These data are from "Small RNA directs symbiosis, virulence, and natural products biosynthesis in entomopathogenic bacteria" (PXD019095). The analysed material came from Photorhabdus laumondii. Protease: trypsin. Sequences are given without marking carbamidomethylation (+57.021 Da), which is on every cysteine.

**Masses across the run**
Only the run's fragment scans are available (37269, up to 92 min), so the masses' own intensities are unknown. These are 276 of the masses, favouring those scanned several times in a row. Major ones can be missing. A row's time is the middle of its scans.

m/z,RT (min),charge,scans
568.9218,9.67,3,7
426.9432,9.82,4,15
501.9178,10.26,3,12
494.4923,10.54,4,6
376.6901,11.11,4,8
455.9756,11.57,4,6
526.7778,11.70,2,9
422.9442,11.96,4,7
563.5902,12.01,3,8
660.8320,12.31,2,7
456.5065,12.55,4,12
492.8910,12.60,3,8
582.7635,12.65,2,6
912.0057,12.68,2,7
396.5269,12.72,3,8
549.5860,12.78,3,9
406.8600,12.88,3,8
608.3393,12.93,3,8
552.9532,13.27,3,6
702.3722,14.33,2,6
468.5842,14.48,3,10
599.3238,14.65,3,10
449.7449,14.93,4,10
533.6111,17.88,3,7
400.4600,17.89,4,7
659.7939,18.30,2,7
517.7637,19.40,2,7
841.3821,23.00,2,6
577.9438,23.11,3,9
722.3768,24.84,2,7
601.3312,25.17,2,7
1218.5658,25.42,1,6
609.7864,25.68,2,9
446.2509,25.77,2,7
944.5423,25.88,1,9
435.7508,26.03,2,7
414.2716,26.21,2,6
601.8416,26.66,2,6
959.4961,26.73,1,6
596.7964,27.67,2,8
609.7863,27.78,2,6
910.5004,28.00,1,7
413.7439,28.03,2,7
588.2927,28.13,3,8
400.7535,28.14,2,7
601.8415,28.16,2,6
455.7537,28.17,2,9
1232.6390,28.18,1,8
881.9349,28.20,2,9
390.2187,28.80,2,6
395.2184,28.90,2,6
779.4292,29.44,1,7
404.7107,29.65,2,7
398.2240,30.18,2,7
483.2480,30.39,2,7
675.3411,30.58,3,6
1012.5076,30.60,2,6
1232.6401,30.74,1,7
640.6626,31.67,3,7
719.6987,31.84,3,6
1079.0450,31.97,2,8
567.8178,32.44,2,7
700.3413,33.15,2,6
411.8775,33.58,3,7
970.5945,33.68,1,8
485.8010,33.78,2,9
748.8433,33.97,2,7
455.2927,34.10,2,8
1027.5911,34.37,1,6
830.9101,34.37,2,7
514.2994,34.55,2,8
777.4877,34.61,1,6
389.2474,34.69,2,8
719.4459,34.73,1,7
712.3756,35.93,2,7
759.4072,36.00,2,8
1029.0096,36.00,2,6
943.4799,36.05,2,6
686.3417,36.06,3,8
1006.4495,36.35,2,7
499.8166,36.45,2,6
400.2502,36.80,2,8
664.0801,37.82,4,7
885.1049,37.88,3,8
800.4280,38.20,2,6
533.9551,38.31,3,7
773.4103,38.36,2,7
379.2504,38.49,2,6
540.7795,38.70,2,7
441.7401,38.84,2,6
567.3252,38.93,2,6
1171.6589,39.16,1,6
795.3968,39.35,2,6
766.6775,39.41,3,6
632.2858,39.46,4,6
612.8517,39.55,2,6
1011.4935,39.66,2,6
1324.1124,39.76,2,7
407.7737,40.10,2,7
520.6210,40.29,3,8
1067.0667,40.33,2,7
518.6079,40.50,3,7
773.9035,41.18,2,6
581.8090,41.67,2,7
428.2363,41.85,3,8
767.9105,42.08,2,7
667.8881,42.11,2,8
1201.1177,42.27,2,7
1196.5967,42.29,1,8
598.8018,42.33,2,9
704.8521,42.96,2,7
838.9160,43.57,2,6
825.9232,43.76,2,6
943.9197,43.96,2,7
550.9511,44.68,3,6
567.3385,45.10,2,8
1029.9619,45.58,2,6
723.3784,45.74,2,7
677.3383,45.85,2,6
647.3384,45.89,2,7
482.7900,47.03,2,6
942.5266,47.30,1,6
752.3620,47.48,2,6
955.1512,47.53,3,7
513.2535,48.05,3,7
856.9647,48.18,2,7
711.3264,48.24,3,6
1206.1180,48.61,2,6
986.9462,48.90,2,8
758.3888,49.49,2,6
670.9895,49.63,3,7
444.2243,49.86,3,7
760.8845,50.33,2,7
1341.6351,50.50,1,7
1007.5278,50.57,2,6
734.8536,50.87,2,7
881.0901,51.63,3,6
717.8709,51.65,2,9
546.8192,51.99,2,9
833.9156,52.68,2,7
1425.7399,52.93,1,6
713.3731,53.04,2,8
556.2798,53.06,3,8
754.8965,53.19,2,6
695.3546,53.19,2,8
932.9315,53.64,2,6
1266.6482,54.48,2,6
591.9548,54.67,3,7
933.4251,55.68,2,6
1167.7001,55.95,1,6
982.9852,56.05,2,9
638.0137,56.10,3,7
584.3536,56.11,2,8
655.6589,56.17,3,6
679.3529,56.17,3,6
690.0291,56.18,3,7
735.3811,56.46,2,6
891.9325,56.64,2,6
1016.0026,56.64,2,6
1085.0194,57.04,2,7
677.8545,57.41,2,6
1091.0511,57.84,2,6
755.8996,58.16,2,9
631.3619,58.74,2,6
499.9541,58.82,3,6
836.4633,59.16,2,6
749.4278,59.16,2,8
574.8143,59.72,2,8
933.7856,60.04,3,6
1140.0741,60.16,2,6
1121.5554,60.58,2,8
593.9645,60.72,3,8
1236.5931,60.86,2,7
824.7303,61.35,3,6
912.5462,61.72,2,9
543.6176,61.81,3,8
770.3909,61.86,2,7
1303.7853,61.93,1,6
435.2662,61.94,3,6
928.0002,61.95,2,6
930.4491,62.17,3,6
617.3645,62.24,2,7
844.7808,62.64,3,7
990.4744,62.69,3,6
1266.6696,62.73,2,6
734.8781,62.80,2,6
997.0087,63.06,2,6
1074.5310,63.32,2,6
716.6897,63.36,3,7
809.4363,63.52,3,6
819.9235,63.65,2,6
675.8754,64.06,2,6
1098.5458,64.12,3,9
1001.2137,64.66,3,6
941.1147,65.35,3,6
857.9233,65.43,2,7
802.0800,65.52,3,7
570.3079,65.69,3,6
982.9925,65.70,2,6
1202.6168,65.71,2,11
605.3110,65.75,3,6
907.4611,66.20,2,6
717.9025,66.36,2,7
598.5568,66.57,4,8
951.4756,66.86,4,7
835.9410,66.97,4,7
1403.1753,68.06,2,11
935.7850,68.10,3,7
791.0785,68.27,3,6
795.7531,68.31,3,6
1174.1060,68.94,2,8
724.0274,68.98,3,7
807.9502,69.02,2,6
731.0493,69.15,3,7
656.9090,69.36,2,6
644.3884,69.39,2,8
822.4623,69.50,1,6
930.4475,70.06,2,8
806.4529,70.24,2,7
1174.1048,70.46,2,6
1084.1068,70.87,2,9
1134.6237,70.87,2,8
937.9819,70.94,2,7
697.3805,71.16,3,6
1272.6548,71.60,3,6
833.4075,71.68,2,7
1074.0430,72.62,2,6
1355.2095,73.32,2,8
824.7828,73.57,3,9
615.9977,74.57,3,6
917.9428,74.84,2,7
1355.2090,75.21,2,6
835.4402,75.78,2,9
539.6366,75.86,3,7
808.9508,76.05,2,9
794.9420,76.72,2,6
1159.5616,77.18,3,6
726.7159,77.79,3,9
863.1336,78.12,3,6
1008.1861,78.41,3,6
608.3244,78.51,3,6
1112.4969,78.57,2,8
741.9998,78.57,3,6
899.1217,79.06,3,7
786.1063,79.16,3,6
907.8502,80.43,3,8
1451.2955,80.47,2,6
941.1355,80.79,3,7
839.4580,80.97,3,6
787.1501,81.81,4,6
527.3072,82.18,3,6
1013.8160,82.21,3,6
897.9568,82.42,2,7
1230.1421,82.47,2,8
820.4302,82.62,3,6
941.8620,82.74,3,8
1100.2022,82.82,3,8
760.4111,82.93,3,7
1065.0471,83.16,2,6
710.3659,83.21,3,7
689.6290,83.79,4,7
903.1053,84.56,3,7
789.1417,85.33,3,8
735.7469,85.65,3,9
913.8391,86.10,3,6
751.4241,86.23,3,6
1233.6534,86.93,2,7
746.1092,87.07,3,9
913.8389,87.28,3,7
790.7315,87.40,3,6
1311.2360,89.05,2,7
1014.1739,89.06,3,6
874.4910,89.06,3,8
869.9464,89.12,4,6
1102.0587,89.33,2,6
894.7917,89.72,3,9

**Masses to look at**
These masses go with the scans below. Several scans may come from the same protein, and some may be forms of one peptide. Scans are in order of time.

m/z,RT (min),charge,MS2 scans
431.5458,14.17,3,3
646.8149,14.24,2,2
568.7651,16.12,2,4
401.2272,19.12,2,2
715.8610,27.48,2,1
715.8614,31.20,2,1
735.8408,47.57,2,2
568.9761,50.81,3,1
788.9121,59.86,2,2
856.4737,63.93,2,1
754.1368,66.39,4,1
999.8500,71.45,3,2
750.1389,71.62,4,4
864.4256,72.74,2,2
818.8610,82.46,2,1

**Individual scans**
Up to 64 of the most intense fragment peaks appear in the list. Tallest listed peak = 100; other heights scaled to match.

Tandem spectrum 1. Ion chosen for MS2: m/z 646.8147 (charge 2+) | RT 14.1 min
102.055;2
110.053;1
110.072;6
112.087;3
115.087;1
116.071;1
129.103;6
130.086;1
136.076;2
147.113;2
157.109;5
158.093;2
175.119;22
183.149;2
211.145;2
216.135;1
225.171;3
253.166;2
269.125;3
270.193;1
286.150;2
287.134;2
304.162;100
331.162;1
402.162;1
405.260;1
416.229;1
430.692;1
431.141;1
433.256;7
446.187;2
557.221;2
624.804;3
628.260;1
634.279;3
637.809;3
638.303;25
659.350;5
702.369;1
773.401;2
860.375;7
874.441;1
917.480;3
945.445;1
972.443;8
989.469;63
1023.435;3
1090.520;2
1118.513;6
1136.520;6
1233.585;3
Sequence: RLYPENTDER (confident)
From: PTS mannose transporter subunit IID (manZ, A0A6L9JXA6)
Labelled peaks: y2 at 304.162, b8 at 989.469, precursor-NH3++ at 638.303, y1 at 175.119, b8-NH3 at 972.443, y7 at 860.375, b3 at 433.256, y9 at 1136.520, b9 at 1118.513, y1-H2O at 157.109, b5 at 659.350, y8 at 1023.435, precursor-H2O++ at 637.809, y5 at 634.279, Imm-R-NH3 at 112.087, y2-H2O at 286.150, y1-NH3 at 158.093, y2-NH3 at 287.134, int. PENTD at 557.221, b6 at 773.401, a9 at 1090.520, Imm-Y at 136.076, b2-NH3 at 253.166, Imm-E at 102.055, a3 at 405.260, y7++ at 430.692, b2 at 270.193, b7 at 874.441, b3-NH3 at 416.229, y3-NH3 at 402.162

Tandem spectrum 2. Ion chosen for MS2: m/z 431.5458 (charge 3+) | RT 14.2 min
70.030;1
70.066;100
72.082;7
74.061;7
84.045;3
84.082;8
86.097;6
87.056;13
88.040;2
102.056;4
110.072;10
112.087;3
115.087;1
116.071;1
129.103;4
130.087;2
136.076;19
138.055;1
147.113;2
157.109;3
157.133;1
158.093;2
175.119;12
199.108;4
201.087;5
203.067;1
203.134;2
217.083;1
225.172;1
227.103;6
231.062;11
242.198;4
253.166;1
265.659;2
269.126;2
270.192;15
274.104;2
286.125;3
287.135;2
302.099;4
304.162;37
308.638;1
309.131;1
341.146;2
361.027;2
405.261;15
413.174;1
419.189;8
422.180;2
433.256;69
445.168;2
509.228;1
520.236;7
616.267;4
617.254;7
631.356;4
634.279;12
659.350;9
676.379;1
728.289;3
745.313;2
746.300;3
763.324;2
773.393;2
Same neutral mass as scan 1, at another charge and at about the same time. The peaks in common include scan 1's b2, b3, b5, b6, y1, y2 and y5.
Sequence: RLYPENTDER (confident)
From: PTS mannose transporter subunit IID (manZ, A0A6L9JXA6)
Labelled peaks: Imm-P at 70.066, b3 at 433.256, y2 at 304.162, Imm-Y at 136.076, a3 at 405.261, b2 at 270.192, Imm-N at 87.056, y5 at 634.279, y1 at 175.119, b5 at 659.350, y3 at 419.189, y4 at 520.236, y5-NH3 at 617.254, Imm-T at 74.061, Imm-L/I at 86.097, int. PE at 227.103, a5 at 631.356, int. PE-CO at 199.108, y5-H2O at 616.267, Imm-E at 102.056, a2 at 242.198, Imm-R-NH3 at 112.087, y6-NH3 at 746.300, Imm-E-H2O at 84.045, y1-H2O at 157.109, Imm-D at 88.040, y6 at 763.324, b4++ at 265.659, y7-NH3++ at 422.180, b6 at 773.393, y1-NH3 at 158.093, y6-H2O at 745.313, int. PEN at 341.146, y2-NH3 at 287.135, y5-NH3++ at 309.131, b2-NH3 at 253.166, y5-H2O++ at 308.638, int. TD at 217.083

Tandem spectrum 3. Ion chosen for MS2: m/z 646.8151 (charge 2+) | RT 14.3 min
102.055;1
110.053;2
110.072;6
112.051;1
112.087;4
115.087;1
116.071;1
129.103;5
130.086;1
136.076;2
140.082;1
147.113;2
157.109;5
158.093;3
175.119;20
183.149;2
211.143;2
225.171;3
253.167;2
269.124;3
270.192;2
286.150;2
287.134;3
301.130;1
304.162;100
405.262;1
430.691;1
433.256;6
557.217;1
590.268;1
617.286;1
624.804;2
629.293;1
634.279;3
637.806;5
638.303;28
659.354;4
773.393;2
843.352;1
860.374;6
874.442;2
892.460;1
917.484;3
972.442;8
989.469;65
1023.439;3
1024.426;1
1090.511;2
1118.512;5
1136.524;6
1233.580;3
The same neutral mass as scan 2, in a different charge state and at about the same time. Shared peaks include scan 2's b2, b3, b5, b6, y1, y2 and y5.
Sequence: RLYPENTDER (confident)
From: PTS mannose transporter subunit IID (manZ, A0A6L9JXA6)
Labelled peaks: y2 at 304.162, b8 at 989.469, precursor-NH3++ at 638.303, y1 at 175.119, b8-NH3 at 972.442, b3 at 433.256, y7 at 860.374, y9 at 1136.524, b9 at 1118.512, y1-H2O at 157.109, precursor-H2O++ at 637.806, b5 at 659.354, Imm-R-NH3 at 112.087, y5 at 634.279, y2-NH3 at 287.134, y8 at 1023.439, y1-NH3 at 158.093, b6 at 773.393, b2 at 270.192, y2-H2O at 286.150, a9 at 1090.511, b2-NH3 at 253.167, b7 at 874.442, Imm-Y at 136.076, y8 iso1 at 1024.426, int. PENTD at 557.217, Imm-E at 102.055, a3 at 405.262, y7++ at 430.691, y7-NH3 at 843.352

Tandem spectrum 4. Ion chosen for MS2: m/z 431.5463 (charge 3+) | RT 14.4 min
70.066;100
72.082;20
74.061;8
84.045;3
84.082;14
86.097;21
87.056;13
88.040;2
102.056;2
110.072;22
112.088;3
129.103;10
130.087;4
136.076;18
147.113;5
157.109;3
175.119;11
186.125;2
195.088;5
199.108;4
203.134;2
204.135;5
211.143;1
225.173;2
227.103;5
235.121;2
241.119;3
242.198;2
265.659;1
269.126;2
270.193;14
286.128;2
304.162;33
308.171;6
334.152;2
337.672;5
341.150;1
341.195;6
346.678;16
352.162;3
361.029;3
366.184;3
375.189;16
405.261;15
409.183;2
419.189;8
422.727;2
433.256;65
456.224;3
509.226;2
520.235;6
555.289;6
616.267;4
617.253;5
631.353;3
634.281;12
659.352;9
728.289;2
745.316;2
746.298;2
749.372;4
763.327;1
Same neutral mass as scan 3, at another charge and at about the same time. Shared peaks include that scan's b2, b3, b5, y1, y2 and y5.
Sequence: RLYPENTDER (confident)
From: PTS mannose transporter subunit IID (manZ, A0A6L9JXA6)
Labelled peaks: Imm-P at 70.066, b3 at 433.256, y2 at 304.162, Imm-L/I at 86.097, Imm-Y at 136.076, a3 at 405.261, b2 at 270.193, Imm-N at 87.056, y5 at 634.281, y1 at 175.119, b5 at 659.352, Imm-T at 74.061, y3 at 419.189, y4 at 520.235, y5-NH3 at 617.253, int. PE at 227.103, y5-H2O at 616.267, int. PE-CO at 199.108, Imm-E-H2O at 84.045, a5 at 631.353, y1-H2O at 157.109, Imm-R-NH3 at 112.088, a2 at 242.198, Imm-E at 102.056, y6-H2O at 745.316, y6-NH3 at 746.298, Imm-D at 88.040, int. PEN at 341.150, b4++ at 265.659, y6 at 763.327

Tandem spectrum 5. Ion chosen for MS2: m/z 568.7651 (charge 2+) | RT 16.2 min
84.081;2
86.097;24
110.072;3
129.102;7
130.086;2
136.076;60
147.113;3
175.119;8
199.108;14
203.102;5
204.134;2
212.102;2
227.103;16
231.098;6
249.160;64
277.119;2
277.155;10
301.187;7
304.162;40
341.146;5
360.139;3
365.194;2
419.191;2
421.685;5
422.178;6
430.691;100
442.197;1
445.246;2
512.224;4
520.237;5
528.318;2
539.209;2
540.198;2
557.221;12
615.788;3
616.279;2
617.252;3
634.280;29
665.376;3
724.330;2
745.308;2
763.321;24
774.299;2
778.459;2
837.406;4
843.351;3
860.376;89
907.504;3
Relative to scan 1, this peptide measures about 156.10 Da lighter. The peaks in common include scan 1's y1, y2, y5, y7 and y7++. Shifted by that mass: that scan's b3 to 277.155 (b2 here).
Sequence: LYPENTDER (confident)
From: PTS mannose transporter subunit IID (manZ, A0A6L9JXA6)
Labelled peaks: y7++ at 430.691, y7 at 860.376, a2 at 249.160, Imm-Y at 136.076, y2 at 304.162, y5 at 634.280, y6 at 763.321, Imm-L/I at 86.097, int. PE at 227.103, int. PE-CO at 199.108, int. PENTD at 557.221, b2 at 277.155, y1 at 175.119, y7-NH3++ at 422.178, y7-H2O++ at 421.685, y4 at 520.237, int. PEN at 341.146, y8++ at 512.224, y5-NH3 at 617.252, y7-NH3 at 843.351, y6-H2O at 745.308, y3 at 419.191, int. PENT at 442.197

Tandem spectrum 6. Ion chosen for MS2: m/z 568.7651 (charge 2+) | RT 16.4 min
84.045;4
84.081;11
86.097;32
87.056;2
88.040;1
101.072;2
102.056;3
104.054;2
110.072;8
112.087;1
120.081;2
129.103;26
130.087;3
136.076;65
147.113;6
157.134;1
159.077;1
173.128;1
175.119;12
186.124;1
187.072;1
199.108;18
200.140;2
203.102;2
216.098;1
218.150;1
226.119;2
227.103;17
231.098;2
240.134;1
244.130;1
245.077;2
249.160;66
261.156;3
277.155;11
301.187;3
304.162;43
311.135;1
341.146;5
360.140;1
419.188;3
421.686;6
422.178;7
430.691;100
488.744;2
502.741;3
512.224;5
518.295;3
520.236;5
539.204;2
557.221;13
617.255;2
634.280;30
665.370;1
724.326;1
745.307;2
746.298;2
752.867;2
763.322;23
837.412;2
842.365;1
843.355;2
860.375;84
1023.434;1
The same precursor as scan 5 and at about the same time. Recurring here: scan 5's y2, y3, y4, y5, y6, y7, y7++ and y8++.
Sequence: LYPENTDER (confident)
From: PTS mannose transporter subunit IID (manZ, A0A6L9JXA6)
Labelled peaks: y7++ at 430.691, y7 at 860.375, a2 at 249.160, Imm-Y at 136.076, y2 at 304.162, Imm-L/I at 86.097, y5 at 634.280, y6 at 763.322, int. PE-CO at 199.108, int. PE at 227.103, int. PENTD at 557.221, y1 at 175.119, b2 at 277.155, y7-NH3++ at 422.178, y7-H2O++ at 421.686, int. PEN at 341.146, y4 at 520.236, y8++ at 512.224, Imm-E-H2O at 84.045, Imm-E at 102.056, y3 at 419.188, y6-H2O at 745.307, y5-NH3 at 617.255, y7-NH3 at 843.355, Imm-N at 87.056, int. DE at 245.077, y6-NH3 at 746.298, Imm-R-NH3 at 112.087, y7-H2O at 842.365, y8 at 1023.434, Imm-D at 88.040, int. NT at 216.098

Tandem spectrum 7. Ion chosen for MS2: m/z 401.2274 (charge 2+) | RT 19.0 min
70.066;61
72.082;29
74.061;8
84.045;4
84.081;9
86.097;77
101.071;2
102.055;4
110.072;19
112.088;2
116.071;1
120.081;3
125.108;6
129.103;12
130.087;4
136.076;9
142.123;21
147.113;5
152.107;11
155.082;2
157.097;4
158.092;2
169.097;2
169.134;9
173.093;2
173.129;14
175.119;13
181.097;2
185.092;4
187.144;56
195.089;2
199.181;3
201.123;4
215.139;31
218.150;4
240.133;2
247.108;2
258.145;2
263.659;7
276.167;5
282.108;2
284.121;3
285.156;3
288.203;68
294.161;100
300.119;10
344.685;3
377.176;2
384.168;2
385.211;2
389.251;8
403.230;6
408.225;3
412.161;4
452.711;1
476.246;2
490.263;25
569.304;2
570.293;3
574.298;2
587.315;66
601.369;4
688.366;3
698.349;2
Sequence: LTPSDIR (confident)
From: PTS mannose transporter subunit IID (manZ, A0A6L9JXA6)
Labelled peaks: y5++ at 294.161, Imm-L/I at 86.097, y2 at 288.203, y5 at 587.315, Imm-P at 70.066, a2 at 187.144, b2 at 215.139, y4 at 490.263, y1 at 175.119, int. PSD at 300.119, Imm-T at 74.061, y3 at 403.230, int. PS-CO at 157.097, int. PS at 185.092, y5-H2O++ at 285.156, y6++ at 344.685, y5-NH3 at 570.293, y6 at 688.366, Imm-R-NH3 at 112.088, y5-H2O at 569.304, y1-NH3 at 158.092, int. PSD-H2O at 282.108

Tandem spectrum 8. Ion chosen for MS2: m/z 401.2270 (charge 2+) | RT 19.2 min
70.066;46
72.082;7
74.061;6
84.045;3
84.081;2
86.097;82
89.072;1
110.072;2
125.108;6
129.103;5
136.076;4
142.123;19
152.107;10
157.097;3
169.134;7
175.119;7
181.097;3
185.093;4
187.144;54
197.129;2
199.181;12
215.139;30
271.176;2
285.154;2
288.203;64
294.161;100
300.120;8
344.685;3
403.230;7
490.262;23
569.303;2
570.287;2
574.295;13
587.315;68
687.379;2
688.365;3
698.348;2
Same precursor as scan 7 and at about the same time. The peaks in common include that scan's y1, y2, y3, y4, y5, y5++, y6 and y6++.
Sequence: LTPSDIR (confident)
From: PTS mannose transporter subunit IID (manZ, A0A6L9JXA6)
Labelled peaks: y5++ at 294.161, Imm-L/I at 86.097, y5 at 587.315, y2 at 288.203, a2 at 187.144, Imm-P at 70.066, b2 at 215.139, y4 at 490.262, int. PSD at 300.120, y3 at 403.230, y1 at 175.119, Imm-T at 74.061, int. PS at 185.093, int. PS-CO at 157.097, y6++ at 344.685, y6 at 688.365, y5-NH3 at 570.287, y5-H2O at 569.303, b2-H2O at 197.129, y2-NH3 at 271.176, y5-H2O++ at 285.154

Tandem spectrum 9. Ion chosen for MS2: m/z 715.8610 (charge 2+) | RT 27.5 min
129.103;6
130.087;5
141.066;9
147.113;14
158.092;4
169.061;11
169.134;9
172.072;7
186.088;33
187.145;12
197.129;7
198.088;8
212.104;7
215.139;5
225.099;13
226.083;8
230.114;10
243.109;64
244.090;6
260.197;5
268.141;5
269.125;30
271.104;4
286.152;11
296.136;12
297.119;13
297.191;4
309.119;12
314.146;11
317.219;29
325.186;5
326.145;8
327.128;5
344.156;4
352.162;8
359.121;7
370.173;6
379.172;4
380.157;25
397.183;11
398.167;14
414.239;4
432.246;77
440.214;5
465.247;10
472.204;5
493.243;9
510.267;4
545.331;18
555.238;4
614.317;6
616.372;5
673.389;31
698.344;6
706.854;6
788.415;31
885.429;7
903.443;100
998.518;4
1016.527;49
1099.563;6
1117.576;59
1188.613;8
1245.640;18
Sequence: ANGATIDDGAIN[Deamidated]GIK (confident)
From: PTS mannose transporter subunit IID (manZ, A0A6L9JXA6)
Labelled peaks: y9 at 903.443, y4 at 432.246, b3 at 243.109, y11 at 1117.576, y10 at 1016.527, b2 at 186.088, y8 at 788.415, y7 at 673.389, y3 at 317.219, y5 at 545.331, y13 at 1245.640, y1 at 147.113, b5-NH3 at 398.167, b3-H2O at 225.099, b4-NH3 at 297.119, int. TI-CO at 187.145, b4-H2O at 296.136, b5-H2O at 397.183, b4 at 314.146, a4 at 286.152, b2-NH3 at 169.061, int. GAT at 230.114, y12 at 1188.613, b3-NH3 at 226.083, int. NG at 172.072, y9-H2O at 885.429, int. DDGA at 359.121, int. TI-H2O at 197.129, int. GAT-H2O at 212.104, y13-H2O++ at 614.317, y11-H2O at 1099.563, int. DGA at 244.090, precursor-H2O++ at 706.854, y1-H2O at 129.103, y6 at 616.372, y2 at 260.197, int. TI at 215.139, y1-NH3 at 130.087, b6-H2O at 510.267, y4-H2O at 414.239, int. NGAT at 344.156, a2 at 158.092, y10-H2O at 998.518

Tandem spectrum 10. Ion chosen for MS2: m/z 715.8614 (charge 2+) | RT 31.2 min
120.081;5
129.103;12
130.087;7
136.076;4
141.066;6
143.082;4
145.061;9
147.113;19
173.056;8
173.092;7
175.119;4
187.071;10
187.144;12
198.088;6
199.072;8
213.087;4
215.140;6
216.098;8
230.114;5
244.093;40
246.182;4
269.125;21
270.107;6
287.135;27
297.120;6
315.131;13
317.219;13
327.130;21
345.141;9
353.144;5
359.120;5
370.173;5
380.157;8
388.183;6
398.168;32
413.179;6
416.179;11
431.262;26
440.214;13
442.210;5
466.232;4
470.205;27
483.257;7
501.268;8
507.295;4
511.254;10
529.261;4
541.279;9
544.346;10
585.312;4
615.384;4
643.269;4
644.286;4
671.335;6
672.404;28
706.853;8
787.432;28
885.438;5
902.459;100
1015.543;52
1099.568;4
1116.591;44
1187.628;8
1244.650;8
Sequence: AN[Deamidated]GATIDDGAINGIK (confident)
From: PTS mannose transporter subunit IID (manZ, A0A6L9JXA6)
Labelled peaks: y9 at 902.459, y10 at 1015.543, y11 at 1116.591, b3 at 244.093, b5-H2O at 398.168, y8 at 787.432, y7 at 672.404, a4 at 287.135, y4 at 431.262, y1 at 147.113, b4 at 315.131, y3 at 317.219, int. TI-CO at 187.144, y1-H2O at 129.103, b5 at 416.179, b6-H2O at 511.254, y5 at 544.346, b2 at 187.071, int. N[Deamidated]GAT at 345.141, int. N[Deamidated]G-CO at 145.061, y12 at 1187.628, precursor-H2O++ at 706.853, a3 at 216.098, a6 at 501.268, y13 at 1244.650, int. N[Deamidated]G at 173.056, y1-NH3 at 130.087, int. AT at 173.092, b4-H2O at 297.120, a5 at 388.183, int. TI at 215.140, y14-H2O++ at 671.335, int. DDGA at 359.120, y9-NH3 at 885.438, int. GAT at 230.114, b7 at 644.286, y6 at 615.384, y11-NH3 at 1099.568, b6 at 529.261, y12-H2O++ at 585.312

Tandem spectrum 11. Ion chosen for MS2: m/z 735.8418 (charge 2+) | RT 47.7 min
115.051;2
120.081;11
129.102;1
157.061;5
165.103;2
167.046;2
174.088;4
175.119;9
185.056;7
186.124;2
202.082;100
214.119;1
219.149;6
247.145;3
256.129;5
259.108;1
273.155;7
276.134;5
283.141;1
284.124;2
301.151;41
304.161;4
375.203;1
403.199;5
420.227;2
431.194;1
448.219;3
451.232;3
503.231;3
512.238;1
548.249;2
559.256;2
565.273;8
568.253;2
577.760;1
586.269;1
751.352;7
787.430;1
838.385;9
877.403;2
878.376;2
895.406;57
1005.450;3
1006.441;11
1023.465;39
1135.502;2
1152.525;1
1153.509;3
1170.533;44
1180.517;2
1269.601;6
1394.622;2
Sequence: SNVFQGSWNFER (confident)
From: PTS mannose transporter subunit IID (manZ, A0A6L9JXA6)
Labelled peaks: b2 at 202.082, y7 at 895.406, y9 at 1170.533, b3 at 301.151, y8 at 1023.465, y8-NH3 at 1006.441, Imm-F at 120.081, y6 at 838.385, y1 at 175.119, y4 at 565.273, y5 at 751.352, a3 at 273.155, b2-NH3 at 185.056, y10 at 1269.601, int. VF-CO at 219.149, int. FQ at 276.134, a2 at 174.088, y2 at 304.161, y3 at 451.232, b4 at 448.219, y8-H2O++ at 503.231, int. VF at 247.145, y9-NH3 at 1153.509, y8-H2O at 1005.450, b3-NH3 at 284.124, y7-NH3 at 878.376, a4 at 420.227, int. NV-CO at 186.124, b5-NH3 at 559.256, y7-H2O at 877.403, y4-NH3 at 548.249, int. VFQ at 375.203, b4-NH3 at 431.194, y8++ at 512.238, y9-H2O at 1152.525, b3-H2O at 283.141, int. NV at 214.119

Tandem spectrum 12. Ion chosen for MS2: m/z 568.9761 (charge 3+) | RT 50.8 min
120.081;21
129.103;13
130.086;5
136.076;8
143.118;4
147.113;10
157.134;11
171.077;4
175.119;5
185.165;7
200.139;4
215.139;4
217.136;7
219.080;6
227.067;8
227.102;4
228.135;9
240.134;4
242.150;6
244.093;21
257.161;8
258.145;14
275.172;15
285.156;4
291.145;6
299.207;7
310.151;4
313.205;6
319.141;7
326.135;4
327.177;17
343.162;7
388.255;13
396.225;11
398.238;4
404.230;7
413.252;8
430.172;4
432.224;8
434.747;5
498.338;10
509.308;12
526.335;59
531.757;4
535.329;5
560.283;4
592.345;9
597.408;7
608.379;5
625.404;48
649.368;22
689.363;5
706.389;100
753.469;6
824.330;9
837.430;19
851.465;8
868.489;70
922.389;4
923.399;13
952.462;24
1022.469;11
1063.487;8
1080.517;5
Sequence: KGINIVQDMGGGFLQK (confident)
From: PTS mannose transporter subunit IID (manZ, A0A6L9JXA6)
Labelled peaks: y7 at 706.389, b8 at 868.489, b5 at 526.335, b6 at 625.404, y9 at 952.462, y6 at 649.368, Imm-F at 120.081, int. QD at 244.093, y8 at 837.430, y2 at 275.172, y2-NH3 at 258.145, y1-H2O at 129.103, y3 at 388.255, b5-NH3 at 509.308, b4-NH3 at 396.225, a5 at 498.338, y1 at 147.113, y5 at 592.345, int. IN at 228.135, b4 at 413.252, y2-H2O at 257.161, b8-NH3 at 851.465, y10-NH3 at 1063.487, int. GGGF at 319.141, a6 at 597.408, b3 at 299.207, int. VQD at 343.162, b6++ at 313.205, b7 at 753.469, int. LQ at 242.150, b6-NH3 at 608.379, y1-NH3 at 130.086, y10 at 1080.517, y7-NH3 at 689.363, y4 at 535.329, b8++ at 434.747, int. GINI at 398.238, int. GIN at 285.156, int. IN-CO at 200.139, y10-H2O++ at 531.757

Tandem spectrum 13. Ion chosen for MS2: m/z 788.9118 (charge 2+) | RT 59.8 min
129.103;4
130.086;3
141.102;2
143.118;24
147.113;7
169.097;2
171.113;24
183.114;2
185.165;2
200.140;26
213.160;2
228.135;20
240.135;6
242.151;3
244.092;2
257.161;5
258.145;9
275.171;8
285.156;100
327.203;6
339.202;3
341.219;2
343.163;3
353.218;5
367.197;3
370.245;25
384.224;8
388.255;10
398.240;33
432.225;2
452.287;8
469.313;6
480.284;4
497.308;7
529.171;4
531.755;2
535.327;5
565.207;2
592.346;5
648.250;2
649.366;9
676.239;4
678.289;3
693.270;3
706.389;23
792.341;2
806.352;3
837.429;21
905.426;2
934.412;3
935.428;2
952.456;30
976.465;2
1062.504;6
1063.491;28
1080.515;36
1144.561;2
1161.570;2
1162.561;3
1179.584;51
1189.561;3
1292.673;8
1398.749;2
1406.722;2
Relative to scan 12, this peptide measures about 128.10 Da lighter. Shared peaks include that scan's y3, y4, y5, y6, y7, y8, y9 and y10. Moved by the same mass: that scan's b3 to 171.113 (b2 here), b4 to 285.156 (b3 here), b5 to 398.240 (b4 here), b6 to 497.308 (b5 here).
Sequence: GINIVQDMGGGFLQK (confident)
From: PTS mannose transporter subunit IID (manZ, A0A6L9JXA6)
Labelled peaks: b3 at 285.156, y11 at 1179.584, y10 at 1080.515, b4 at 398.240, y9 at 952.456, y10-NH3 at 1063.491, int. IN-CO at 200.140, y3-H2O at 370.245, a2 at 143.118, b2 at 171.113, y7 at 706.389, y8 at 837.429, int. IN at 228.135, y3 at 388.255, y2-NH3 at 258.145, y6 at 649.366, y2 at 275.171, y12 at 1292.673, b5 at 497.308, y1 at 147.113, y10-H2O at 1062.504, int. NIV at 327.203, a5 at 469.313, y5 at 592.346, a3 at 257.161, y4 at 535.327, y1-H2O at 129.103, b5-NH3 at 480.284, b12 at 1189.561, y1-NH3 at 130.086, int. VQD at 343.163, y11-NH3 at 1162.561, int. LQ at 242.151, y13 at 1406.722, y10-H2O++ at 531.755, y9-NH3 at 935.428, int. INI at 341.219, int. IV at 213.160, y11-H2O at 1161.570, int. IV-CO at 185.165, int. QD at 244.092

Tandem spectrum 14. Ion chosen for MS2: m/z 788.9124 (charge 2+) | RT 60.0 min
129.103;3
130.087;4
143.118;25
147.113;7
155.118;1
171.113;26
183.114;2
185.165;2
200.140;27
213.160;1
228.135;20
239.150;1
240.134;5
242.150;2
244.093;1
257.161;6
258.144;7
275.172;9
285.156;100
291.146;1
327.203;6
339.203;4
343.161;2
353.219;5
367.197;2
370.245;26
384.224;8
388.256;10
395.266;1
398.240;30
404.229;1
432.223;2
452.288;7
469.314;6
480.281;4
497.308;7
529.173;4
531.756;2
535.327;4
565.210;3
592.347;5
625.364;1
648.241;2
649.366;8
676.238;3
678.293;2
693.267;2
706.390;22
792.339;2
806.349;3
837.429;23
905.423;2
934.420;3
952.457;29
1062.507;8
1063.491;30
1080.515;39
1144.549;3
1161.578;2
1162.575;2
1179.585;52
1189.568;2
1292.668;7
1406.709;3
The same precursor as scan 13 and at about the same time. Shared peaks include that scan's y6, y7, y8, y9, y10, y11, y12 and y13.
Sequence: GINIVQDMGGGFLQK (confident)
From: PTS mannose transporter subunit IID (manZ, A0A6L9JXA6)
Labelled peaks: b3 at 285.156, y11 at 1179.585, y10 at 1080.515, y10-NH3 at 1063.491, b4 at 398.240, y9 at 952.457, int. IN-CO at 200.140, b2 at 171.113, y3-H2O at 370.245, a2 at 143.118, y8 at 837.429, y7 at 706.390, int. IN at 228.135, y3 at 388.256, y2 at 275.172, y6 at 649.366, y10-H2O at 1062.507, y2-NH3 at 258.144, b5 at 497.308, y12 at 1292.668, y1 at 147.113, int. NIV at 327.203, a3 at 257.161, a5 at 469.314, y5 at 592.347, y4 at 535.327, b5-NH3 at 480.281, y1-NH3 at 130.087, y13 at 1406.709, y1-H2O at 129.103, y11-H2O iso1 at 1162.575, int. IV-CO at 185.165, int. VQD at 343.161, b12 at 1189.568, y11-H2O at 1161.578, int. LQ at 242.150, y10-H2O++ at 531.756, int. QD at 244.093, int. IV at 213.160, b6 at 625.364

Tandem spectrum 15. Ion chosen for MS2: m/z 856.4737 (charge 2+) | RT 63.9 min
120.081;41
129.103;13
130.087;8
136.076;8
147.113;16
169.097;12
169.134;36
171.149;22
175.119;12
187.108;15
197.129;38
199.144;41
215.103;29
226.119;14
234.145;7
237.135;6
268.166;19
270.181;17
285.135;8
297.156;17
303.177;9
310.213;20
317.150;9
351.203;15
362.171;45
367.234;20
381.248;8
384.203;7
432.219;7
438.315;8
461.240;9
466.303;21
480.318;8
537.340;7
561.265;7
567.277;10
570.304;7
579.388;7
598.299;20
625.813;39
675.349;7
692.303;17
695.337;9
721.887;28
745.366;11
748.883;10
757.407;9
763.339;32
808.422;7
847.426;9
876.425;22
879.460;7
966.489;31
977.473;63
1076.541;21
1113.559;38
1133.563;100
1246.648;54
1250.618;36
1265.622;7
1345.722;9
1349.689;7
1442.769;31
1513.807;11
Sequence: VVAPVLGVTLAMEEQR (confident)
From: PTS mannose transporter subunit IID (manZ, A0A6L9JXA6)
Labelled peaks: y10 at 1133.563, y8 at 977.473, y11 at 1246.648, b2 at 199.144, int. PV at 197.129, int. PV-CO at 169.134, y6 at 763.339, y13 at 1442.769, y13++ at 721.887, y7 at 876.425, a2 at 171.149, y9 at 1076.541, b5 at 466.303, b4 at 367.234, int. PVL at 310.213, int. VAP at 268.166, y5 at 692.303, b3 at 270.181, y1 at 175.119, int. AP at 169.097, y14 at 1513.807, y12 at 1345.722, y2 at 303.177, y14++ at 757.407, a5 at 438.315, int. APVL at 381.248, y4 at 561.265, b6 at 579.388, y3 at 432.219

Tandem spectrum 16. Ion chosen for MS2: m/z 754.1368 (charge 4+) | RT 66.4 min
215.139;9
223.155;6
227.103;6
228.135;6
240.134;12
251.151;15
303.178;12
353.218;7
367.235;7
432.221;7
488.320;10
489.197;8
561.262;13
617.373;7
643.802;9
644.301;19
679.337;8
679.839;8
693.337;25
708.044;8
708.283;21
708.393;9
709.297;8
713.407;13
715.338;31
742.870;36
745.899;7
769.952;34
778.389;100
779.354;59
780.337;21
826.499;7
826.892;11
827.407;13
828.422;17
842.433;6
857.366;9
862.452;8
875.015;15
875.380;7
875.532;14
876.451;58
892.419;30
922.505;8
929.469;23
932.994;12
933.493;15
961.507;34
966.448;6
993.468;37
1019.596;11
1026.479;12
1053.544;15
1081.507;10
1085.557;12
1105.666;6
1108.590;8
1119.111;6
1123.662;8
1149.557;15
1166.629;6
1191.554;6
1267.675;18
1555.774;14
Relative to scan 15, this peptide measures about 1301.59 Da heavier. Shared peaks include scan 15's y2, y3 and y4.
Sequence: HLEFFNTHPYVVAPVLGVTLAM[Oxidation]EEQR (confident)
From: PTS mannose transporter subunit IID (manZ, A0A6L9JXA6)
Labelled peaks: b13++ at 778.389, b15++ at 876.451, y8 at 993.468, b12++ at 742.870, b17++ at 961.507, y6-CH4SO at 715.338, y7 at 892.419, b11++ at 693.337, y8-CH4SO at 929.469, y5-CH4SO at 644.301, y7-CH4SO at 828.422, b16++ iso1 at 933.493, b2 at 251.151, y10 at 1149.557, b13 at 1555.774, y4 at 561.262, b8 at 1026.479, y2 at 303.178, y10-CH4SO at 1085.557, b16++ at 932.994, b10++ at 643.802, int. TL at 215.139, b19+++ at 708.044, y3 at 432.221, int. VVAP at 367.235, a2 at 223.155
Probably co-isolated: LQTLMDVGLSYIR, charge 2, m/z 754.91; its peaks: y8 at 922.505, y9 at 1053.544, y10 at 1166.629, y11 at 1267.675

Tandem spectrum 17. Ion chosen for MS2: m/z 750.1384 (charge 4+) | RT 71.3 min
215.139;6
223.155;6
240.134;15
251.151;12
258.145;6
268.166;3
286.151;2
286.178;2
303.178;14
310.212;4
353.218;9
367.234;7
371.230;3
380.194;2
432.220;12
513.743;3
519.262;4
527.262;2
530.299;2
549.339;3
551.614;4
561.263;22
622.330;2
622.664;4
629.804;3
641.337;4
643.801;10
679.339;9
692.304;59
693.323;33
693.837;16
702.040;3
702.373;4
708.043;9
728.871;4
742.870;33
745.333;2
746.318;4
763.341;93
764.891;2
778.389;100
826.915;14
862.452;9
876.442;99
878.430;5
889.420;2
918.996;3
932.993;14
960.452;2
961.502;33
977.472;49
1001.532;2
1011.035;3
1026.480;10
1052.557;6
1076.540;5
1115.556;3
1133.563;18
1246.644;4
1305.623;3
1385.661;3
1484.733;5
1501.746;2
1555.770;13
Compared with scan 16, this peptide measures about 15.99 Da lighter. The peaks in common include scan 16's b13, b13++, b16++, b17++, b19+++, y2, y3 and y4. Moved by the same mass: that scan's y8 to 977.472, y10 to 1133.563.
Sequence: HLEFFNTHPYVVAPVLGVTLAMEEQR (confident)
From: PTS mannose transporter subunit IID (manZ, A0A6L9JXA6)
Labelled peaks: b13++ at 778.389, y6 at 763.341, y5 at 692.304, y8 at 977.472, b12++ at 742.870, b17++ at 961.502, y4 at 561.263, y10 at 1133.563, int. GVT-H2O at 240.134, b16++ at 932.993, y2 at 303.178, b14++ at 826.915, b13 at 1555.770, b2 at 251.151, y3 at 432.220, b8 at 1026.480, b10++ at 643.801, b19+++ at 708.043, int. VVAP at 367.234, int. TL at 215.139, int. GVT at 258.145, b19-H2O++ at 1052.557, a2 at 223.155, b12 at 1484.733, y9 at 1076.540, b14+++ at 551.614, b13+++ at 519.262, y6-NH3 at 746.318, y11 at 1246.644, int. PVL at 310.212, b17+++ at 641.337, b16+++ iso1 at 622.664, b8++ at 513.743, b11 at 1385.661, y10-H2O at 1115.556, int. LGVT at 371.230, b18++ at 1011.035, int. VAP at 268.166, b3 at 380.194, b7 at 889.420, int. PYVVA at 530.299, y2-NH3 at 286.151, y6-H2O at 745.333, int. TLA at 286.178, b16+++ at 622.330, y8-NH3 at 960.452, b4 at 527.262

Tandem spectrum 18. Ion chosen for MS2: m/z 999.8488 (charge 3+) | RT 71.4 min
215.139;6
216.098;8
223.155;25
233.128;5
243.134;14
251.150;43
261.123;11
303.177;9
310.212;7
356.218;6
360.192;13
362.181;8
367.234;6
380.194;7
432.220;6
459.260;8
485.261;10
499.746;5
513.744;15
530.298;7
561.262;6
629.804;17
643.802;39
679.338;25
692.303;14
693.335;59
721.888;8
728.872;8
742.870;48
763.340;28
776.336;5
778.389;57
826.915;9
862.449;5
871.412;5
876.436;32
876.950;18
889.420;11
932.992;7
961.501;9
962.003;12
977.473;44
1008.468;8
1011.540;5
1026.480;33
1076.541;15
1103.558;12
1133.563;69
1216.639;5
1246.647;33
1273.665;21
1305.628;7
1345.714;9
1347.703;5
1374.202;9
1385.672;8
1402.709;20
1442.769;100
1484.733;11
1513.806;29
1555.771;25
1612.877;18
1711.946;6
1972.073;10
The same neutral mass as scan 17, in a different charge state and at about the same time. The peaks in common include scan 17's y3, y4, y5, y6, y8, y9, y10 and y11.
Sequence: HLEFFNTHPYVVAPVLGVTLAMEEQR (confident)
From: PTS mannose transporter subunit IID (manZ, A0A6L9JXA6)
Labelled peaks: y13 at 1442.769, y10 at 1133.563, b11++ at 693.335, b13++ at 778.389, b12++ at 742.870, y8 at 977.473, b2 at 251.150, b10++ at 643.802, b8 at 1026.480, y11 at 1246.647, y14 at 1513.806, y6 at 763.340, a2 at 223.155, b13 at 1555.771, y15 at 1612.877, b8++ at 513.744, y9 at 1076.541, y5 at 692.303, int. PYV at 360.192, b17++ iso1 at 962.003, b7 at 889.420, b12 at 1484.733, int. PY at 261.123, y18 at 1972.073, y2 at 303.177, b17++ at 961.501, b14++ at 826.915, y24++ at 1374.202, y12 at 1345.714, b8-H2O at 1008.468, y13++ at 721.888, b3-H2O at 362.181, int. PYVV at 459.260, b11 at 1385.672, int. NT at 216.098, b3 at 380.194, b16++ at 932.992, int. PYVVA at 530.298, int. PVL at 310.212, y3 at 432.220, int. VVAP at 367.234, int. TL at 215.139, y16 at 1711.946, y4 at 561.262, b7-H2O at 871.412, int. PY-CO at 233.128
Probably co-isolated: ELLEIEGLDEETIEVLR, charge 2, m/z 1000.53; its peaks: b2 at 243.134, b3 at 356.218, b4 at 485.261, y9 at 1103.558, y10 at 1216.639, y11 at 1273.665, y12 at 1402.709

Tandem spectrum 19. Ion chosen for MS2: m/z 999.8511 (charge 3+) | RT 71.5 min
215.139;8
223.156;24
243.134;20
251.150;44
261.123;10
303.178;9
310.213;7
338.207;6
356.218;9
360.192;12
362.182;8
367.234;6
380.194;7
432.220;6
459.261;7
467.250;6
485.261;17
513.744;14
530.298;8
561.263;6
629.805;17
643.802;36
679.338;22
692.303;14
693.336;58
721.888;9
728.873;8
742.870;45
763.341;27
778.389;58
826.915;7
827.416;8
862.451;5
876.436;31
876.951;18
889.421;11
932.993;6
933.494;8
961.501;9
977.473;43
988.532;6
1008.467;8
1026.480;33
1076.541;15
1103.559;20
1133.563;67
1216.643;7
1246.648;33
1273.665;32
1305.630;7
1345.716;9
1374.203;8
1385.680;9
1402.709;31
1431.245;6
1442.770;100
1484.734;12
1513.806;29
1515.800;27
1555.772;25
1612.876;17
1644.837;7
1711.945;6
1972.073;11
The same precursor as scan 18 and at about the same time. Shared peaks include that scan's y12, y13, y13++, y14, y15, y16, y18 and y24++.
Sequence: HLEFFNTHPYVVAPVLGVTLAMEEQR (confident)
From: PTS mannose transporter subunit IID (manZ, A0A6L9JXA6)
Labelled peaks: y13 at 1442.770, y10 at 1133.563, b13++ at 778.389, b11++ at 693.336, b12++ at 742.870, b2 at 251.150, y8 at 977.473, b10++ at 643.802, b8 at 1026.480, y11 at 1246.648, y14 at 1513.806, y6 at 763.341, b13 at 1555.772, a2 at 223.156, y15 at 1612.876, y9 at 1076.541, y5 at 692.303, b8++ at 513.744, int. PYV at 360.192, b12 at 1484.734, y18 at 1972.073, b7 at 889.421, int. PY at 261.123, y13++ at 721.888, b17++ at 961.501, y12 at 1345.716, y2 at 303.178, b3-H2O at 362.182, b8-H2O at 1008.467, b14++ iso1 at 827.416, y24++ at 1374.203, int. PYVVA at 530.298, int. TL at 215.139, b16++ iso1 at 933.494, int. PVL at 310.213, b14++ at 826.915, b3 at 380.194, int. PYVV at 459.261, b16++ at 932.993, int. VVAP at 367.234, y3 at 432.220, y16 at 1711.945, y4 at 561.263
Probably co-isolated: ELLEIEGLDEETIEVLR, charge 2, m/z 1000.53; its peaks: b2 at 243.134, b3 at 356.218, b4 at 485.261, y8 at 988.532, y9 at 1103.559, y10 at 1216.643, y11 at 1273.665, y12 at 1402.709, y13 at 1515.800, y14 at 1644.837

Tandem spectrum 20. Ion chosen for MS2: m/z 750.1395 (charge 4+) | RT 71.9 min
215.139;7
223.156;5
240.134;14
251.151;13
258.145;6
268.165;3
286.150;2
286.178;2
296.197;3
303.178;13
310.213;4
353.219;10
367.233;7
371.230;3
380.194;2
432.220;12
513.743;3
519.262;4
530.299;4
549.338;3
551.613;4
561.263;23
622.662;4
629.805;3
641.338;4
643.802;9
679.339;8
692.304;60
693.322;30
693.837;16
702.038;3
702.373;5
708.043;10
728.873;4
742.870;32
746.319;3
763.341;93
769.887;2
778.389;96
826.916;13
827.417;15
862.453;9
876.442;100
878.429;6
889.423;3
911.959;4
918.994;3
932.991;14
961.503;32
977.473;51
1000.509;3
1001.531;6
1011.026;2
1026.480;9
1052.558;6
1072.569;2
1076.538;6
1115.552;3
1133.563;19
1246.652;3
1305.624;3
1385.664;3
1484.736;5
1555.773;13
The same neutral mass as scan 19, at another charge and at about the same time. The peaks in common include that scan's y3, y4, y5, y6, y8, y9, y10 and y11.
Sequence: HLEFFNTHPYVVAPVLGVTLAMEEQR (confident)
From: PTS mannose transporter subunit IID (manZ, A0A6L9JXA6)
Labelled peaks: b13++ at 778.389, y6 at 763.341, y5 at 692.304, y8 at 977.473, b17++ at 961.503, b12++ at 742.870, y4 at 561.263, y10 at 1133.563, b14++ iso1 at 827.417, int. GVT-H2O at 240.134, b16++ at 932.991, y2 at 303.178, b2 at 251.151, b14++ at 826.916, b13 at 1555.773, y3 at 432.220, b19+++ at 708.043, b8 at 1026.480, b10++ at 643.802, int. TL at 215.139, int. VVAP at 367.233, int. GVT at 258.145, y9 at 1076.538, b19-H2O++ at 1052.558, b12 at 1484.736, a2 at 223.156, b17+++ at 641.338, int. PVL at 310.213, b13+++ at 519.262, int. PYVVA at 530.299, b14+++ at 551.613, y11 at 1246.652, int. LGVT at 371.230, b11 at 1385.664, b8++ at 513.743, b7 at 889.423, y10-H2O at 1115.552, y6-NH3 at 746.319, int. VAP at 268.165, b3 at 380.194, int. TLA at 286.178, y2-NH3 at 286.150

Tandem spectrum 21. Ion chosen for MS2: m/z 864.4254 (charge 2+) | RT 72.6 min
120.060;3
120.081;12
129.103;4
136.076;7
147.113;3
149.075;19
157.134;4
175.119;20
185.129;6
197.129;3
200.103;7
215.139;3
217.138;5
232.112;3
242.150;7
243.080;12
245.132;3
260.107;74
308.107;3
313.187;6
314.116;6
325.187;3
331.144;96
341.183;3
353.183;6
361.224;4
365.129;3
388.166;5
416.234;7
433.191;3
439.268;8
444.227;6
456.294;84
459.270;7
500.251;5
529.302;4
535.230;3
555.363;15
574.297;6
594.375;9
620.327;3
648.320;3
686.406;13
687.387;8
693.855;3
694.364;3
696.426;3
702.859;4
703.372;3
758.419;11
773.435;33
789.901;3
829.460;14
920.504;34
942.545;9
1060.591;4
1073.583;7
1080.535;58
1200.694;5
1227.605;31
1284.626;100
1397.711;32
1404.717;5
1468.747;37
Sequence: MQALGFCFSMVPALR (confident)
From: PTS mannose transporter subunit IID (manZ, A0A6L9JXA6)
Labelled peaks: y11 at 1284.626, b3 at 331.144, y4 at 456.294, b2 at 260.107, y9 at 1080.535, y13 at 1468.747, y8 at 920.504, y7 at 773.435, y12 at 1397.711, y10 at 1227.605, y1 at 175.119, y5 at 555.363, y6 at 686.406, Imm-F at 120.081, b2-NH3 at 243.080, y4-NH3 at 439.268, a4 at 416.234, int. ALG at 242.150, int. QA at 200.103, b3-NH3 at 314.116, b4 at 444.227, int. QAL at 313.187, int. AL at 185.129, int. AL-CO at 157.134, b6 at 648.320, int. FC at 308.107, int. GFC at 365.129, a6 at 620.327, int. VP at 197.129, a2 at 232.112, y14-H2O++ at 789.901

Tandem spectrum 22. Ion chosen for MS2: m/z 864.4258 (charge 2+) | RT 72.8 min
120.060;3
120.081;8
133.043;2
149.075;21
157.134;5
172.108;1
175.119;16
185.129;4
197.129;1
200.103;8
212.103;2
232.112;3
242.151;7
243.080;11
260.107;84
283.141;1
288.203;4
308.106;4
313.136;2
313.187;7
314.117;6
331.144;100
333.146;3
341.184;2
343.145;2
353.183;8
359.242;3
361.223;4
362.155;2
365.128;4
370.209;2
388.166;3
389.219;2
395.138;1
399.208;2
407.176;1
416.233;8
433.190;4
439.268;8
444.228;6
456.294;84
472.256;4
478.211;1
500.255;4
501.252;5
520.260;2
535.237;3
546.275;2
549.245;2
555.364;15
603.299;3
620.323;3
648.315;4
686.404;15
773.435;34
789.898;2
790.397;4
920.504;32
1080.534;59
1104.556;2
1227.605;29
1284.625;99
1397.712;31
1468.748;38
The same precursor as scan 21 and at about the same time. Shared peaks include scan 21's y6, y7, y8, y9, y10, y11, y12 and y13.
Sequence: MQALGFCFSMVPALR (confident)
From: PTS mannose transporter subunit IID (manZ, A0A6L9JXA6)
Labelled peaks: b3 at 331.144, y11 at 1284.625, b2 at 260.107, y4 at 456.294, y9 at 1080.534, y13 at 1468.748, y7 at 773.435, y8 at 920.504, y12 at 1397.712, y10 at 1227.605, y1 at 175.119, y6 at 686.404, y5 at 555.364, b2-NH3 at 243.080, a4 at 416.233, int. QA at 200.103, y4-NH3 at 439.268, Imm-F at 120.081, int. QAL at 313.187, int. ALG at 242.151, b4 at 444.228, b3-NH3 at 314.117, b5 at 501.252, int. AL-CO at 157.134, int. FC at 308.106, b6 at 648.315, y2 at 288.203, int. GFC at 365.128, y14-NH3++ at 790.397, int. AL at 185.129, y3 at 359.242, a6 at 620.323, a2 at 232.112, y14-H2O++ at 789.898, int. ALGF at 389.219, int. QALG at 370.209, Imm-C(cam) at 133.043, b3-H2O at 313.136, int. MVPA at 399.208, int. VP at 197.129, int. QA-CO at 172.108, int. LGFC at 478.211, int. CFS at 395.138

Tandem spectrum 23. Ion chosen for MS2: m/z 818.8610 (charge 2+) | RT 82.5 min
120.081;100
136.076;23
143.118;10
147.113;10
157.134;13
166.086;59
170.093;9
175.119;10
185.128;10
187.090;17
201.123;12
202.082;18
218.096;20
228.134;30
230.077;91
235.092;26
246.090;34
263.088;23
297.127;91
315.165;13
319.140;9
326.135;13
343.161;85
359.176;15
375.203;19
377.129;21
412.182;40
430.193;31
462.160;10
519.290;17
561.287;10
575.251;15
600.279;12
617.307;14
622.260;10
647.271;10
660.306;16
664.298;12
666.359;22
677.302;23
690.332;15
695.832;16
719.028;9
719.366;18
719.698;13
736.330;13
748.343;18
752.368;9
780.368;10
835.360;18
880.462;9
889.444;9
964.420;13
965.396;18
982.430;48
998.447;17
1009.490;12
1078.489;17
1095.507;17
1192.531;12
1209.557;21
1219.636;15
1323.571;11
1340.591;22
Sequence: none found

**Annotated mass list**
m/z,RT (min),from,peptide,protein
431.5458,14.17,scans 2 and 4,RLYPENTDER,manZ
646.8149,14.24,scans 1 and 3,RLYPENTDER,manZ
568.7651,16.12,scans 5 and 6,LYPENTDER,manZ
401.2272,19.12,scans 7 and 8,LTPSDIR,manZ
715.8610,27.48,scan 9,ANGATIDDGAIN[Deamidated]GIK,manZ
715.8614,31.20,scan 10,AN[Deamidated]GATIDDGAINGIK,manZ
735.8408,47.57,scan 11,SNVFQGSWNFER,manZ
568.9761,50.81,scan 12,KGINIVQDMGGGFLQK,manZ
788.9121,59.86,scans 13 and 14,GINIVQDMGGGFLQK,manZ
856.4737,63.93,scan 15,VVAPVLGVTLAMEEQR,manZ
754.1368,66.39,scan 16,HLEFFNTHPYVVAPVLGVTLAM[Oxidation]EEQR,manZ
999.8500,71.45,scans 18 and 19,HLEFFNTHPYVVAPVLGVTLAMEEQR,manZ
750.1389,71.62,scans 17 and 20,HLEFFNTHPYVVAPVLGVTLAMEEQR,manZ
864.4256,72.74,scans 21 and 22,MQALGFCFSMVPALR,manZ
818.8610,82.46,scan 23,unlabelled,-

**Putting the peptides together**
- Scans 1, 2, 3, 4, 5, 6, 7, 8, 9, 10, 11, 12, 13, 14, 15, 16, 17, 18, 19, 20, 21 and 22: 10 peptides of PTS mannose transporter subunit IID (manZ, A0A6L9JXA6). These scans cover residues 20-26, 32-68, 75-115 and 179-194 of its 291 residues.